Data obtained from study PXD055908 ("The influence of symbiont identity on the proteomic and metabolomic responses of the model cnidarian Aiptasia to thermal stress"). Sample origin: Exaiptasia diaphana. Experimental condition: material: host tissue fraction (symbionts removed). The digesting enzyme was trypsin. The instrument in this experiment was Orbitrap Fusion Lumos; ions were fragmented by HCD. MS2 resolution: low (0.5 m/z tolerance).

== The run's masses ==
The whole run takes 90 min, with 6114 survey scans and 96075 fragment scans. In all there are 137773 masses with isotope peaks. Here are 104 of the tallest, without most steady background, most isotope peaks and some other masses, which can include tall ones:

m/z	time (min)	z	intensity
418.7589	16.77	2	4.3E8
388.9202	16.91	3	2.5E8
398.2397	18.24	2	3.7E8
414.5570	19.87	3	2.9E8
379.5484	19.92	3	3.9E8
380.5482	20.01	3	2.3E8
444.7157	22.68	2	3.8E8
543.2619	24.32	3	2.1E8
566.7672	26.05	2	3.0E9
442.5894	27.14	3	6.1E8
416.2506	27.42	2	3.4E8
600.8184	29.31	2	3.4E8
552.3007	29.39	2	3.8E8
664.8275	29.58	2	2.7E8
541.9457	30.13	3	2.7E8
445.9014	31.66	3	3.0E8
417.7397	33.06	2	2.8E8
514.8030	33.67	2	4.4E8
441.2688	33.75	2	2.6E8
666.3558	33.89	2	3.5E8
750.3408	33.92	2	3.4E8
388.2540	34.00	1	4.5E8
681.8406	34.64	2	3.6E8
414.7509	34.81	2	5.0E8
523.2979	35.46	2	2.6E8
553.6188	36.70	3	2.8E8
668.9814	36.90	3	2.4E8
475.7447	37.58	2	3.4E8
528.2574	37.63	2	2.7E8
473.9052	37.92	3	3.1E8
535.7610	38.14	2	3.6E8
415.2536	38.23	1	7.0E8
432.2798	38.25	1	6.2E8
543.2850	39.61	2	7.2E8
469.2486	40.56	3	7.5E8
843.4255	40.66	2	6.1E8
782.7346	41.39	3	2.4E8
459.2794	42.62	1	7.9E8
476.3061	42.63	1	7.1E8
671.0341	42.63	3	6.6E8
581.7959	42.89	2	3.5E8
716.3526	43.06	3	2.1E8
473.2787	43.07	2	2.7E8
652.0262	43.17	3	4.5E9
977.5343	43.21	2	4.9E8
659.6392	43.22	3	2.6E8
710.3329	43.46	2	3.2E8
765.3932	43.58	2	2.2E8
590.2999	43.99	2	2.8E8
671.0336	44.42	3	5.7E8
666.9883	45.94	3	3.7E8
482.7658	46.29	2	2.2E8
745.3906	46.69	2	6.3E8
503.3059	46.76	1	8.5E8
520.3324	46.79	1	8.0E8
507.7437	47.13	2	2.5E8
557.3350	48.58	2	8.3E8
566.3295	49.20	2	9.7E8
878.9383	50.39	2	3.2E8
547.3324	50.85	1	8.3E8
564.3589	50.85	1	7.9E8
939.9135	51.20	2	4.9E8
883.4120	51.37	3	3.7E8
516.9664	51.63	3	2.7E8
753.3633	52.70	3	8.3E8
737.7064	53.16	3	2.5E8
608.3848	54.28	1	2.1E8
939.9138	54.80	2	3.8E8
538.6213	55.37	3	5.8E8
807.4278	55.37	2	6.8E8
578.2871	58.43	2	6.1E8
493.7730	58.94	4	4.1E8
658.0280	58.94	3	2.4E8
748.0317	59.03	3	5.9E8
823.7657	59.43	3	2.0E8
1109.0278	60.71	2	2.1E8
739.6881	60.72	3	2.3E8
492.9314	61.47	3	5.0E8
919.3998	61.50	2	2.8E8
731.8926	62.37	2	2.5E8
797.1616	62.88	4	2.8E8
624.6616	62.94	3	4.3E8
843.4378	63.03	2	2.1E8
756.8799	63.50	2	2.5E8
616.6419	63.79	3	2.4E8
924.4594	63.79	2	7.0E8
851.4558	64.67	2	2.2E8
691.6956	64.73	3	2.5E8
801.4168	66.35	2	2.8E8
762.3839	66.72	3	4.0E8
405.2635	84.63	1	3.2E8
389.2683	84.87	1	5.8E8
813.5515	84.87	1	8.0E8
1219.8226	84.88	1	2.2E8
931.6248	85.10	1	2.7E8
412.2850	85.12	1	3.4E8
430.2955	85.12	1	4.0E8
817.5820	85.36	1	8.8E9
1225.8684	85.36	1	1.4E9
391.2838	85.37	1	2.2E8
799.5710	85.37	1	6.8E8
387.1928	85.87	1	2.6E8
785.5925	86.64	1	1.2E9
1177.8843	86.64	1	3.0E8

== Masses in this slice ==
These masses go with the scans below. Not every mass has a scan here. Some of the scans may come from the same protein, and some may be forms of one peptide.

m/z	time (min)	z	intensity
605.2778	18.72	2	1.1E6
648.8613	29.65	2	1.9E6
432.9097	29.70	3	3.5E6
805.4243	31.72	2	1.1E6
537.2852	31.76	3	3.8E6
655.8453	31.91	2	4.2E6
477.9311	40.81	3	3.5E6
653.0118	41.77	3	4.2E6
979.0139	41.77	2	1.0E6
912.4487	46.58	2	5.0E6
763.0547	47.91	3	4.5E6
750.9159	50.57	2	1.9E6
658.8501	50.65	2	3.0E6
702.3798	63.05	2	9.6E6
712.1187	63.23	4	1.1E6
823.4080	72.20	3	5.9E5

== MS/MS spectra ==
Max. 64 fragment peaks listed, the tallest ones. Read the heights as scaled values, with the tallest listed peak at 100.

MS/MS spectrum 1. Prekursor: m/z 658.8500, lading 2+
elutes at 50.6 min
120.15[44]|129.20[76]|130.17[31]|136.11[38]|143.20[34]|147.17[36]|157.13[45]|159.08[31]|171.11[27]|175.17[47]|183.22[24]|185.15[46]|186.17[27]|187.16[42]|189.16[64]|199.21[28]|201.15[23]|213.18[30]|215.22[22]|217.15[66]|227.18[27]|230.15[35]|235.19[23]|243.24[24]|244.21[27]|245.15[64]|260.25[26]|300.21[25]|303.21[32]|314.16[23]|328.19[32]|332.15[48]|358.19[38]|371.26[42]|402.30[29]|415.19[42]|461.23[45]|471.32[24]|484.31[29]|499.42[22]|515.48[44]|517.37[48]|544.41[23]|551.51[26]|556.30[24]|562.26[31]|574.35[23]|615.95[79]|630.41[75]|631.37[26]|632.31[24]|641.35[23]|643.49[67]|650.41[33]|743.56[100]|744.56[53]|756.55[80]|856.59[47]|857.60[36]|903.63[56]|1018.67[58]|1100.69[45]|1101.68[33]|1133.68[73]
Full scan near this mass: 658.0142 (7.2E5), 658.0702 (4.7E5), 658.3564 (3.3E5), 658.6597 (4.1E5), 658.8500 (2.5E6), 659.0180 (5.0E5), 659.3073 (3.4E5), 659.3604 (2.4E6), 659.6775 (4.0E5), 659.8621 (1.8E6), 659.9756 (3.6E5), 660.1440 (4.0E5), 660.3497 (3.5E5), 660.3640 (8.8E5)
Fragment assignments: 147.17 [y1 +K], 260.25 [y2 +L], 517.37 [y4 +EQ], 630.41 [y5 +I], 743.56 [y6 +I], 856.59 [y7 +I], 1100.69 [y9 +DE], 217.15 [b2 +SE], 332.15 [b3 +D], 461.23 [b4 +E], 574.35 [b5 +I], 129.20 [y1-H2O], 243.24 [y2-NH3], 499.42 [y4-H2O], 484.31 [y8-H2O++], 199.21 [b2-H2O], 314.16 [b3-H2O], 556.30 [b5-H2O], 189.16 [a2], 631.37 [y5 isotope], 744.56 [y6 isotope], 1101.68 [y9 isotope]
Candidate sequences:
- SEDEIIIEQLK, 99%
Source protein: Uncharacterized protein (A0A913WWD4)

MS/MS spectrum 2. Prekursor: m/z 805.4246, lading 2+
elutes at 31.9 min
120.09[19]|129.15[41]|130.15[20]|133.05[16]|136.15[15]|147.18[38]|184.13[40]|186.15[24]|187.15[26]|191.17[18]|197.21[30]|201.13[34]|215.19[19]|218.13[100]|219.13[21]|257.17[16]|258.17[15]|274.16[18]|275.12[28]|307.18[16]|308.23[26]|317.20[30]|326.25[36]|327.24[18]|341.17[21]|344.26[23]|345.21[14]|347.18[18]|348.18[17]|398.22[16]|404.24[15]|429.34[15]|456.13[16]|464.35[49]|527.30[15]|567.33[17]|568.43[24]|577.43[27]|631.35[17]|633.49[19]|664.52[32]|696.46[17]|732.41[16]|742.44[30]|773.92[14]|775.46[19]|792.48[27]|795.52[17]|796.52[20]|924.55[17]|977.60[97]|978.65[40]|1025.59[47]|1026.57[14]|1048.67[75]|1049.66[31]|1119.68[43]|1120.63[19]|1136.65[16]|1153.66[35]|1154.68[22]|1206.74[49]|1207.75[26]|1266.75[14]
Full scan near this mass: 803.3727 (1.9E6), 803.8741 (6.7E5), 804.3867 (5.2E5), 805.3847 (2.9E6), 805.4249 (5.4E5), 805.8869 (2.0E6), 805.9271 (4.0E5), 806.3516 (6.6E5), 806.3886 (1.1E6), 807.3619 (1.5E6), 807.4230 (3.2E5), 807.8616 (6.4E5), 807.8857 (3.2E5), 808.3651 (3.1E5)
Fragment assignments: 147.18 [y1 +K], 696.46 [y5], 795.52 [y6 +V], 398.22 [y6++], 924.55 [y7 +E], 1025.59 [y8 +T], 1153.66 [y9 +Q], 577.43 [y9++], 1266.75 [y10 +I], 215.19 [b2 +IT], 344.26 [b3 +E], 129.15 [y1-H2O], 1136.65 [y9-NH3], 197.21 [b2-H2O], 326.25 [b3-H2O], 568.43 [b5-NH3], 187.15 [a2], 429.34 [a4], 567.33 [y4 or b5-H2O], 796.52 [precursor-H2O++], 136.15 [Y immonium], 1154.68 [y9 isotope]
Candidate sequences:
- ITEIQTEVETYRK, 99%
Source protein: Uncharacterized protein (A0A913WWD4)

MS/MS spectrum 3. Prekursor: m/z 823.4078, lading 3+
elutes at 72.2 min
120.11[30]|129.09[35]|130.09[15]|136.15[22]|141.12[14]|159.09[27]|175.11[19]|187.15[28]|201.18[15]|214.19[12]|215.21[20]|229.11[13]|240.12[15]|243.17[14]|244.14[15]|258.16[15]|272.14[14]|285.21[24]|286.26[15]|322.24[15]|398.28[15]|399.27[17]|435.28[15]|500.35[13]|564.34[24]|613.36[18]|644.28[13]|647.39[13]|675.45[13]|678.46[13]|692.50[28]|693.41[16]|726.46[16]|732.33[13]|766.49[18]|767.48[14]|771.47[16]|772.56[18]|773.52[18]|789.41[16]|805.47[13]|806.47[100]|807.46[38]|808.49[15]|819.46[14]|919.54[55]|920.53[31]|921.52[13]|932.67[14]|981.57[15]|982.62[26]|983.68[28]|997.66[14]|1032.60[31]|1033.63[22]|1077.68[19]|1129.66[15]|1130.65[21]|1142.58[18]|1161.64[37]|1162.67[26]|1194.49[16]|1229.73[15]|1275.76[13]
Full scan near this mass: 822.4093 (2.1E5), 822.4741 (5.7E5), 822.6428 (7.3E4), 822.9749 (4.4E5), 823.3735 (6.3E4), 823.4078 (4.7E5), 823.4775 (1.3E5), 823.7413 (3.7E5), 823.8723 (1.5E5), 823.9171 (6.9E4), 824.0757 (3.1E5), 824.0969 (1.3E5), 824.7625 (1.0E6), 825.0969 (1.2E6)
Fragment assignments: 175.11 [y1 +R], 322.24 [y2 +F], 435.28 [y3 +I], 564.34 [y4 +E], 692.50 [y5 +Q], 806.47 [y6 +N], 919.54 [y7 +L], 1032.60 [y8 +L], 1161.64 [y9 +E], 187.15 [b2 +GE], 1194.49 [b10], 789.41 [y6-NH3], 159.09 [a2], 766.49 [y12++ or b13-H2O++], 120.11 [F immonium], 136.15 [Y immonium], 693.41 [y5 isotope], 807.46 [y6 isotope], 920.53 [y7 isotope], 1033.63 [y8 isotope], 1162.67 [y9 isotope]
Candidate sequences:
- GEEC(+57.02)QGYIKEIELLNQEIFR, 99%
Source protein: Uncharacterized protein (A0A913WWD4)

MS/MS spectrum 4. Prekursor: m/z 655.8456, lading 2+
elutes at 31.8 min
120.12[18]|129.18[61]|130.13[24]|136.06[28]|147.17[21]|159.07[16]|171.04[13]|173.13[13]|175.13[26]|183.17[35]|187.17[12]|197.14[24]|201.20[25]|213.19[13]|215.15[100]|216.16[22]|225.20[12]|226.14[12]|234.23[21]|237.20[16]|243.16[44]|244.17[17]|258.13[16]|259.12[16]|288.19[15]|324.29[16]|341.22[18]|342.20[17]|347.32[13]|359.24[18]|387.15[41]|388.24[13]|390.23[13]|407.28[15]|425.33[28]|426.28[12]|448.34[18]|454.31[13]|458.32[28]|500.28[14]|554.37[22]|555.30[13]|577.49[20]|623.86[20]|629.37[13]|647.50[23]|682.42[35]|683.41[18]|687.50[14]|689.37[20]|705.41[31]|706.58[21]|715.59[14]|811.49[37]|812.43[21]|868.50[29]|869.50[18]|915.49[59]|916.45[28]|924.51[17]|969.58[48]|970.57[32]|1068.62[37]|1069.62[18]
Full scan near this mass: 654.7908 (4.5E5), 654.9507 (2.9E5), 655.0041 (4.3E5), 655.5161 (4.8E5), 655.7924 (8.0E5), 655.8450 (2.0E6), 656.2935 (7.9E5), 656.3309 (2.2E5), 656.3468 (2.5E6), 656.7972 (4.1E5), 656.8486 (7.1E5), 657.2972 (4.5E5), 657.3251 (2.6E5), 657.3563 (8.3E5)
Fragment assignments: 147.17 [y1 +K], 234.23 [y2 +S], 347.32 [y3 +I], 448.34 [y4 +T], 577.49 [y5 +E], 705.41 [y6 +Q], 868.50 [y7 +Y], 969.58 [y8 +T], 1068.62 [y9 +V], 243.16 [b2 +EI], 129.18 [y1-H2O], 225.20 [b2-H2O], 324.29 [b3-H2O], 425.33 [b4-H2O], 215.15 [a2], 136.06 [Y immonium], 869.50 [y7 isotope], 970.57 [y8 isotope], 1069.62 [y9 isotope]
Candidate sequences:
- EIVTYQETISK, 99%
Source protein: Uncharacterized protein (A0A913WWD4)

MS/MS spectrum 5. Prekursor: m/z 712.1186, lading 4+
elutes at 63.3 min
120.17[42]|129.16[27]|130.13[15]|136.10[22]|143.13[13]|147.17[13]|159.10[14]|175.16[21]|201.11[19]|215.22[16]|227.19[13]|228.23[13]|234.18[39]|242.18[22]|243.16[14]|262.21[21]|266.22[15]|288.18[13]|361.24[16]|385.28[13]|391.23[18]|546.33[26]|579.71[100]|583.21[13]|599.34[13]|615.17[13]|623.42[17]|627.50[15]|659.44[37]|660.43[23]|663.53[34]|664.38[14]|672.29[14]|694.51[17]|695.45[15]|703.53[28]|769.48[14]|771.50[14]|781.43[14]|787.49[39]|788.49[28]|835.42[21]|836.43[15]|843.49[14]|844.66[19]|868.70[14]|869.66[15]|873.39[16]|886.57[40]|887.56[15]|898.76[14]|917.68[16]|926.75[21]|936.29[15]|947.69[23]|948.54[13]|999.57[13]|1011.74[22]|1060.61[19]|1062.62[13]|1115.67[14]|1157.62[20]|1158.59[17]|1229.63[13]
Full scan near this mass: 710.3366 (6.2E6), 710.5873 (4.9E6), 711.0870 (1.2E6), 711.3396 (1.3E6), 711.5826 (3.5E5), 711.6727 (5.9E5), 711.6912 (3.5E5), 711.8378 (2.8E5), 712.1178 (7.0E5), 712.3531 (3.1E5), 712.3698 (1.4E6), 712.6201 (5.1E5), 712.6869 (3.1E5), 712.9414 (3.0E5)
Fragment assignments: 175.16 [y1 +R], 288.18 [y2 +I], 546.33 [y4 +EE], 659.44 [y5 +I], 787.49 [y6 +Q], 886.57 [y7 +V], 999.57 [y8 +L], 936.29 [y16++], 262.21 [b2 +NF], 391.23 [b3 +E], 769.48 [y6-H2O], 599.34 [b5-H2O], 234.18 [a2], 120.17 [F immonium], 887.56 [y7 isotope]
Candidate sequences:
- NFEILNDEGNKDKSELLVQIEEIR, 99%
Source protein: Uncharacterized protein (A0A913WWD4)

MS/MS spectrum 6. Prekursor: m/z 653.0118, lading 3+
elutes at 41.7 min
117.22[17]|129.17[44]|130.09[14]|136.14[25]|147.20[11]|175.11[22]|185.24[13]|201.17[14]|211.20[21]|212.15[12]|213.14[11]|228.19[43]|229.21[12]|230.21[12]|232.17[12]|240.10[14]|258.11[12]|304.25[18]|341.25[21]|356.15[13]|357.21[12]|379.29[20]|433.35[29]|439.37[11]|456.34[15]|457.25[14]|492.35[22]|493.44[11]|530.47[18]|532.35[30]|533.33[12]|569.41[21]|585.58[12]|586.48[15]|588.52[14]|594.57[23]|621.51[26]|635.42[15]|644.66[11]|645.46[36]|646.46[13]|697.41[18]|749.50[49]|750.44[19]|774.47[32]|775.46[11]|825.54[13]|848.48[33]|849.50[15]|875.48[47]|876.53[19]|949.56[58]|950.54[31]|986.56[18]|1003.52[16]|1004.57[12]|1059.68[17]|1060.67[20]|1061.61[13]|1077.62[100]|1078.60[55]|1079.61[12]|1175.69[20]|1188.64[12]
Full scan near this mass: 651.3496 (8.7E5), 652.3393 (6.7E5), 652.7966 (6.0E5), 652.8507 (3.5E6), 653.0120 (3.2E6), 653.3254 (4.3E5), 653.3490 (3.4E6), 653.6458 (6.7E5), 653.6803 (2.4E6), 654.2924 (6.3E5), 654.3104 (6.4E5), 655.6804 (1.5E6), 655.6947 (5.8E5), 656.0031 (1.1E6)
Fragment assignments: 175.11 [y1 +R], 304.25 [y2 +E], 433.35 [y3 +E], 532.35 [y4 +V], 645.46 [y5 +L], 774.47 [y6 +E], 875.48 [y7 +T], 1003.52 [y8 +Q], 341.25 [b3 +KIV], 456.34 [b4 +D], 569.41 [b5 +L], 697.41 [b6 +Q], 825.54 [b7 +Q], 986.56 [y8-NH3], 533.33 [y4 isotope], 646.46 [y5 isotope], 775.46 [y6 isotope], 876.53 [y7 isotope], 1004.57 [y8 isotope]
Candidate sequences:
- KIVDLQQEQTELVEER, 99%
Source protein: Uncharacterized protein (A0A913WWD4)

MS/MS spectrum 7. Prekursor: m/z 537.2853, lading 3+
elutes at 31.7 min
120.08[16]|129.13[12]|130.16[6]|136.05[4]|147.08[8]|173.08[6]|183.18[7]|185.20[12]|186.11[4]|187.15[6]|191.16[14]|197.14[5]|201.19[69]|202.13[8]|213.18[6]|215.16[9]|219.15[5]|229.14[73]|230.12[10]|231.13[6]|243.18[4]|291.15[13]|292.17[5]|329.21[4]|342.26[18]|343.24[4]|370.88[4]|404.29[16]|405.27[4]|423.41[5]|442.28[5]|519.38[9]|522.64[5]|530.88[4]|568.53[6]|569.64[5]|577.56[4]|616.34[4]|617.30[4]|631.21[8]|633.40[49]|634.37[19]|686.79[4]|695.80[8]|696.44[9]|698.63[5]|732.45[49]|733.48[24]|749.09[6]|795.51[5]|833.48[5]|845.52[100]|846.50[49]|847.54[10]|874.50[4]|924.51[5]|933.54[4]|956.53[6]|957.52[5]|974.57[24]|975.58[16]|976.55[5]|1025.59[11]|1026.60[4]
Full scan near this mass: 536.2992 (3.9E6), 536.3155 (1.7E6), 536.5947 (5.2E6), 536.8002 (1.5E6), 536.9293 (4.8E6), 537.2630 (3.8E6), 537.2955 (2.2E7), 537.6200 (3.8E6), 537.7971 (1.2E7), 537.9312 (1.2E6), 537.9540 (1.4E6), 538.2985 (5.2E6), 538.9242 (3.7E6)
The same neutral mass as scan 2, at another charge and at about the same time. Shared peaks include scan 2's b2, y1, y5, y6, y7, y8 and y9++.
Fragment assignments: 147.08 [y1 +K], 696.44 [y5], 795.51 [y6 +V], 924.51 [y7 +E], 1025.59 [y8 +T], 577.56 [y9++ +Q], 633.40 [y10++ +I], 698.63 [y11++ +E], 749.09 [y12++ +T], 215.16 [b2 +IT], 229.14 [b4++ +EI], 732.45 [b12++], 129.13 [y1-H2O], 197.14 [b2-H2O], 187.15 [a2], 136.05 [Y immonium], 1026.60 [y8 isotope]
Candidate sequences:
- ITEIQTEVETYRK, 99%
Source protein: Uncharacterized protein (A0A913WWD4)

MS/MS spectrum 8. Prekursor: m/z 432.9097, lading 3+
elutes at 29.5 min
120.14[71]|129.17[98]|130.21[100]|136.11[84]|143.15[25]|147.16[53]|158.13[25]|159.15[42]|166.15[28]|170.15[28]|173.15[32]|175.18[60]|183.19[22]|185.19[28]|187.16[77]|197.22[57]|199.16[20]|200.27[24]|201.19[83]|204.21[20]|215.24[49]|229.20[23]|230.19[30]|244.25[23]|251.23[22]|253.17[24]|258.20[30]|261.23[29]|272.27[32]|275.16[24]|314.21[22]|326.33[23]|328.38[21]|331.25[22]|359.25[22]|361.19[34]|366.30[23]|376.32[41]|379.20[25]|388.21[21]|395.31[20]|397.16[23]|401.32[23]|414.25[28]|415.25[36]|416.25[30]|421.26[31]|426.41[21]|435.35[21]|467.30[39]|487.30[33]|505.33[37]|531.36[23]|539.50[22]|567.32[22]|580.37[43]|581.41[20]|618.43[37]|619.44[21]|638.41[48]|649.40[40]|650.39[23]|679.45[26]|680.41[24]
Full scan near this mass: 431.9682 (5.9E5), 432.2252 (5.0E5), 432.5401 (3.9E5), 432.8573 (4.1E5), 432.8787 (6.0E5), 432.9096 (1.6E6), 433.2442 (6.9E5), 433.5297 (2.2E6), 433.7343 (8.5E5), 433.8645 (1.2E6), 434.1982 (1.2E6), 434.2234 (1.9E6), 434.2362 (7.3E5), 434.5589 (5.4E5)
Fragment assignments: 147.16 [y1 +K], 275.16 [y2 +Q], 376.32 [y3 +T], 505.33 [y4 +E], 618.43 [y5 +I], 215.24 [b2 +TL], 467.30 [b4 +HD], 580.37 [b5 +L], 679.45 [b6 +V], 129.17 [y1-H2O], 258.20 [y2-NH3], 197.22 [b2-H2O], 187.16 [a2], 359.25 [y6++ or y3-NH3], 581.41 [b5 isotope]
Candidate sequences:
- TLHDLVIETQK, 98%
Source protein: Uncharacterized protein (A0A913WWD4)

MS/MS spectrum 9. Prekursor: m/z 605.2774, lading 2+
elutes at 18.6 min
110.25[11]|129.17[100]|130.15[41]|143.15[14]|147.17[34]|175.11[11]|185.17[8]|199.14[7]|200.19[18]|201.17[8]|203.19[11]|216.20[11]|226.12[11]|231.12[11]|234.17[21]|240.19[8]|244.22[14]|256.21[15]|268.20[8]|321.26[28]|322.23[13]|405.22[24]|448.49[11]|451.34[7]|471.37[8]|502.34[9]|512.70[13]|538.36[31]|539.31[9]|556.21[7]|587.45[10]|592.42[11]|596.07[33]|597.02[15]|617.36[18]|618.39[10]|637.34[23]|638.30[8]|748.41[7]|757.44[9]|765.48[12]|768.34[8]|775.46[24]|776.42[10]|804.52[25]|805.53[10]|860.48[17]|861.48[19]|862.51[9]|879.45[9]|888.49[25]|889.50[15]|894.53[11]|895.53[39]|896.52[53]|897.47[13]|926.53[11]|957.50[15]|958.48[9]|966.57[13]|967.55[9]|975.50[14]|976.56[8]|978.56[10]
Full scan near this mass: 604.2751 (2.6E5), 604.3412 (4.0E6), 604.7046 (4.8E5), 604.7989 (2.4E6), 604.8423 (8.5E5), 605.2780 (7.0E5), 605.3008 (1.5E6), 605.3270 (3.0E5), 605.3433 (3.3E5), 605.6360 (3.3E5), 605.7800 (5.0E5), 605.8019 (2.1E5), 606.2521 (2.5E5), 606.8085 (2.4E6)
Fragment assignments: 175.11 [y1 +R], 451.34 [y3 +EF], 538.36 [y4 +S], 637.34 [y5 +V], 765.48 [y6 +Q], 879.45 [y7 +N], 966.57 [y8 +S], 244.22 [b2 +EN], 888.49 [b8], 748.41 [y6-NH3], 861.48 [y7-H2O], 226.12 [b2-H2O], 556.21 [b5-NH3], 216.20 [a2], 596.07 [precursor-H2O++], 539.31 [y4 isotope], 638.30 [y5 isotope], 862.51 [y7-H2O isotope], 889.50 [b8 isotope], 967.55 [y8 isotope]
Candidate sequences:
- ENSNQVSEFR, 99%
Source protein: Uncharacterized protein (A0A913WWD4)

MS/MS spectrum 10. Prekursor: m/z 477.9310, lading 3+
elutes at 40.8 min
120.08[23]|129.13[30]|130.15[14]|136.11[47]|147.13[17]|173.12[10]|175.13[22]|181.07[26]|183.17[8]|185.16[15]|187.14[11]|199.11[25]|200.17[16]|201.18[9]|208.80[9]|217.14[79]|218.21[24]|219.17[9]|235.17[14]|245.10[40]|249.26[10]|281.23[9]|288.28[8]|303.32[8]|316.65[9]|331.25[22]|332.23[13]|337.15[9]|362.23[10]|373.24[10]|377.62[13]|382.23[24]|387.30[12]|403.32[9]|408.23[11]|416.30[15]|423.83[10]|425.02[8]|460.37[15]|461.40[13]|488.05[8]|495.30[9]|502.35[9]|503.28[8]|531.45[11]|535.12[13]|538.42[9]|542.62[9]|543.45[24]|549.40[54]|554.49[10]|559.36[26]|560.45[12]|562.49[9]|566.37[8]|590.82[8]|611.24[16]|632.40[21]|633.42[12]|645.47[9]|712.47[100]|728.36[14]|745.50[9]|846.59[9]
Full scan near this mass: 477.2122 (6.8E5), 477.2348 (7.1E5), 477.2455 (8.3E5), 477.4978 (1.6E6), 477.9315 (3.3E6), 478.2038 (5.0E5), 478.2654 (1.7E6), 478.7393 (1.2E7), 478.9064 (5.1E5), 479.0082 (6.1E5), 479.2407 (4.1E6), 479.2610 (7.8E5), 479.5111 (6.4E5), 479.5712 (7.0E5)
Fragment assignments: 175.13 [y1 +R], 303.32 [y2 +K], 416.30 [y3 +L], 531.45 [y4 +D], 632.40 [y5 +T], 745.50 [y6 +L], 373.24 [y6++], 846.59 [y7 +T], 423.83 [y7++], 488.05 [y8++ +Q], 217.14 [b2 +ES], 199.11 [b2-H2O]
Candidate sequences:
- ESLQQTLTDLKR, 99%
Source protein: Uncharacterized protein (A0A913WWD4)

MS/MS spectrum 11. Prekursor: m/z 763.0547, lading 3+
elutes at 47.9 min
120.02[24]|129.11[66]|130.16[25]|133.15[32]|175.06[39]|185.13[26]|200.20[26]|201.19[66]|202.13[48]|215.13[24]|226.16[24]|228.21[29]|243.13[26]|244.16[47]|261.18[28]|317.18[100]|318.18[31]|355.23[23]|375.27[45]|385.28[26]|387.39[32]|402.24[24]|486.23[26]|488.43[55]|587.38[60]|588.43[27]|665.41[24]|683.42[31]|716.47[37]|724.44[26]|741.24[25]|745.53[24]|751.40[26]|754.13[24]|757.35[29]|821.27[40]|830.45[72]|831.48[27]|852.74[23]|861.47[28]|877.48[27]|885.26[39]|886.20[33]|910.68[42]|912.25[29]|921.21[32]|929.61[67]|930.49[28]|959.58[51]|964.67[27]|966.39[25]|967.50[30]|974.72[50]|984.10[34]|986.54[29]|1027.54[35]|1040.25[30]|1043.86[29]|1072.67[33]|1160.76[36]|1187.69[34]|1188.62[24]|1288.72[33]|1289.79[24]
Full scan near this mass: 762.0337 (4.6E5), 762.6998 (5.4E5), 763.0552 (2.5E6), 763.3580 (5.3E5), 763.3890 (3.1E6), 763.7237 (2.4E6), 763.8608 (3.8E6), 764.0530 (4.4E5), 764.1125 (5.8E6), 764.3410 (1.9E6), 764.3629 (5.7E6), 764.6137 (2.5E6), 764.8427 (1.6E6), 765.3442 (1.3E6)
Fragment assignments: 175.06 [y1 +R], 375.27 [y3 +SI], 488.43 [y4 +I], 587.38 [y5 +V], 716.47 [y6 +E], 830.45 [y7 +N], 959.58 [y8 +E], 1072.67 [y9 +L], 1187.69 [y10 +D], 1288.72 [y11 +T], 929.61 [y16++], 1043.86 [y18++ +DI], 317.18 [b3 +SND], 757.35 [b7], 185.13 [b2-NH3], 402.24 [a4], 588.43 [y5 isotope], 831.48 [y7 isotope], 1188.62 [y10 isotope], 1289.79 [y11 isotope]
Candidate sequences:
- SNDIAQQNKTDLENEVISIR, 99%
Source protein: Uncharacterized protein (A0A913WWD4)

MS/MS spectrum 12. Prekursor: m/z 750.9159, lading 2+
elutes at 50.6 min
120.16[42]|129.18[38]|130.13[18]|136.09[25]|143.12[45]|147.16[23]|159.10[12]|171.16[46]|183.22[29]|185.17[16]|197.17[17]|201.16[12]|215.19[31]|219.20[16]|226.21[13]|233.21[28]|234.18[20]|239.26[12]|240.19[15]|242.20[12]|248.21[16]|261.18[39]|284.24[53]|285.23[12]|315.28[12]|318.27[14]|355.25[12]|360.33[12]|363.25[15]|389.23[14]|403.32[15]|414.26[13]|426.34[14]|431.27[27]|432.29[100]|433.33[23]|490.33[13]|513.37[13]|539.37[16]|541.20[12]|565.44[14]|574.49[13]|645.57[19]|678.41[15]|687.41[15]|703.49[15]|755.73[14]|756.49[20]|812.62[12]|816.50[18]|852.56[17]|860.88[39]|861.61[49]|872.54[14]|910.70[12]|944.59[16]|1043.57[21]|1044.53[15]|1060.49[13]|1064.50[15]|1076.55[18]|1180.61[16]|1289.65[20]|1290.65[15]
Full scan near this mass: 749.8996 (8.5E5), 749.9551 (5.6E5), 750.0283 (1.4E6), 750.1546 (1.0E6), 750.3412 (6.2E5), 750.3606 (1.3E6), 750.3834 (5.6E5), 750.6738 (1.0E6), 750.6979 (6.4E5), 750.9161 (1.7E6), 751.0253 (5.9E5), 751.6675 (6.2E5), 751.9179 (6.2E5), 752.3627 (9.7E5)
Fragment assignments: 147.16 [y1 +K], 363.25 [y3 +ES], 703.49 [y6 +QLV], 816.50 [y7 +I], 944.59 [y8 +Q], 129.18 [y1-H2O], 426.34 [b4-H2O], 539.37 [b5-H2O], 215.19 [a2]
Candidate sequences:
- EISNLQIQLVESK, 90%
Source protein: Uncharacterized protein (A0A913WWD4)

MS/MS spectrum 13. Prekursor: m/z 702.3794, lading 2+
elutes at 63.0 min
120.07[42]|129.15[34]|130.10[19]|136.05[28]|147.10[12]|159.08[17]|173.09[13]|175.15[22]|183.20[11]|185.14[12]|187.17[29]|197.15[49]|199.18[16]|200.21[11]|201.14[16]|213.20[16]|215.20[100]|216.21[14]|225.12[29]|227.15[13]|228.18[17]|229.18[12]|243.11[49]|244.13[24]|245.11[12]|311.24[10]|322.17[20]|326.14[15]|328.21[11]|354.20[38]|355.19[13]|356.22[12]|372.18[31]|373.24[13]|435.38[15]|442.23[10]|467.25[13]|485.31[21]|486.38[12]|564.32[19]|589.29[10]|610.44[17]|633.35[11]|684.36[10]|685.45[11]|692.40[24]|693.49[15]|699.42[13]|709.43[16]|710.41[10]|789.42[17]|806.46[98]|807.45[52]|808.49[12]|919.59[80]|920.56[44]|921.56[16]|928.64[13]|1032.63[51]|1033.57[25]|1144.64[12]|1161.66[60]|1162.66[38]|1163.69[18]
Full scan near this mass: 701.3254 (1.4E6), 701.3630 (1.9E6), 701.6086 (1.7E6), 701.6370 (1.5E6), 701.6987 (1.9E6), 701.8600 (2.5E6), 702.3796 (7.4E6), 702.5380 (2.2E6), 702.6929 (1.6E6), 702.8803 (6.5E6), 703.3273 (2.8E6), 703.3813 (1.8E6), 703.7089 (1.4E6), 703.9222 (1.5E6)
Relative to scan 3, the neutral mass is about 1064.46 Da lighter. Recurring here: that scan's y2, y3, y4, y5, y6, y7, y8 and y9.
Fragment assignments: 175.15 [y1 +R], 322.17 [y2 +F], 435.38 [y3 +I], 564.32 [y4 +E], 692.40 [y5 +Q], 806.46 [y6 +N], 919.59 [y7 +L], 1032.63 [y8 +L], 1161.66 [y9 +E], 243.11 [b2 +EI], 372.18 [b3 +E], 485.31 [b4 +L], 789.42 [y6-NH3], 1144.64 [y9-NH3], 225.12 [b2-H2O], 354.20 [b3-H2O], 467.25 [b4-H2O], 215.20 [a2], 120.07 [F immonium], 355.19 [b3-H2O isotope], 807.45 [y6 isotope], 920.56 [y7 isotope], 1033.57 [y8 isotope], 1162.66 [y9 isotope]
Candidate sequences:
- EIELLNQEIFR, 99%
Source protein: Uncharacterized protein (A0A913WWD4)

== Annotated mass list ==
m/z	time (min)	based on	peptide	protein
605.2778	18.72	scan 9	ENSNQVSEFR	Uncharacterized protein (A0A913WWD4)
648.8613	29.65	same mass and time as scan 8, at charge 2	TLHDLVIETQK	Uncharacterized protein (A0A913WWD4)
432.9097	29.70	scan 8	TLHDLVIETQK	Uncharacterized protein (A0A913WWD4)
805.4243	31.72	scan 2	ITEIQTEVETYRK	Uncharacterized protein (A0A913WWD4)
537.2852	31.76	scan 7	ITEIQTEVETYRK	Uncharacterized protein (A0A913WWD4)
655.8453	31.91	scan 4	EIVTYQETISK	Uncharacterized protein (A0A913WWD4)
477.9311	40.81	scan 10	ESLQQTLTDLKR	Uncharacterized protein (A0A913WWD4)
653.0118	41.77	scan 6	KIVDLQQEQTELVEER	Uncharacterized protein (A0A913WWD4)
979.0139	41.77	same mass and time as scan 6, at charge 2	KIVDLQQEQTELVEER	Uncharacterized protein (A0A913WWD4)
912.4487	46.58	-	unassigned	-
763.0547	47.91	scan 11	SNDIAQQNKTDLENEVISIR	Uncharacterized protein (A0A913WWD4)
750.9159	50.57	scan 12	EISNLQIQLVESK	Uncharacterized protein (A0A913WWD4)
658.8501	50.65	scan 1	SEDEIIIEQLK	Uncharacterized protein (A0A913WWD4)
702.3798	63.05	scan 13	EIELLNQEIFR	Uncharacterized protein (A0A913WWD4)
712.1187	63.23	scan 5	NFEILNDEGNKDKSELLVQIEEIR	Uncharacterized protein (A0A913WWD4)
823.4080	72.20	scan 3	GEEC(+57.02)QGYIKEIELLNQEIFR	Uncharacterized protein (A0A913WWD4)

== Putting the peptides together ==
- Scans 1, 2, 3, 4, 5, 6, 7, 8, 9, 10, 11, 12 and 13: 12 peptides of Uncharacterized protein (A0A913WWD4). These scans cover residues 2488-2503, 2516-2526, 2600-2610, 2642-2661, 2703-2715, 2782-2805, 2814-2823, 2909-2921, 3020-3031, 3108-3118 and 3382-3401 of its 3661 residues.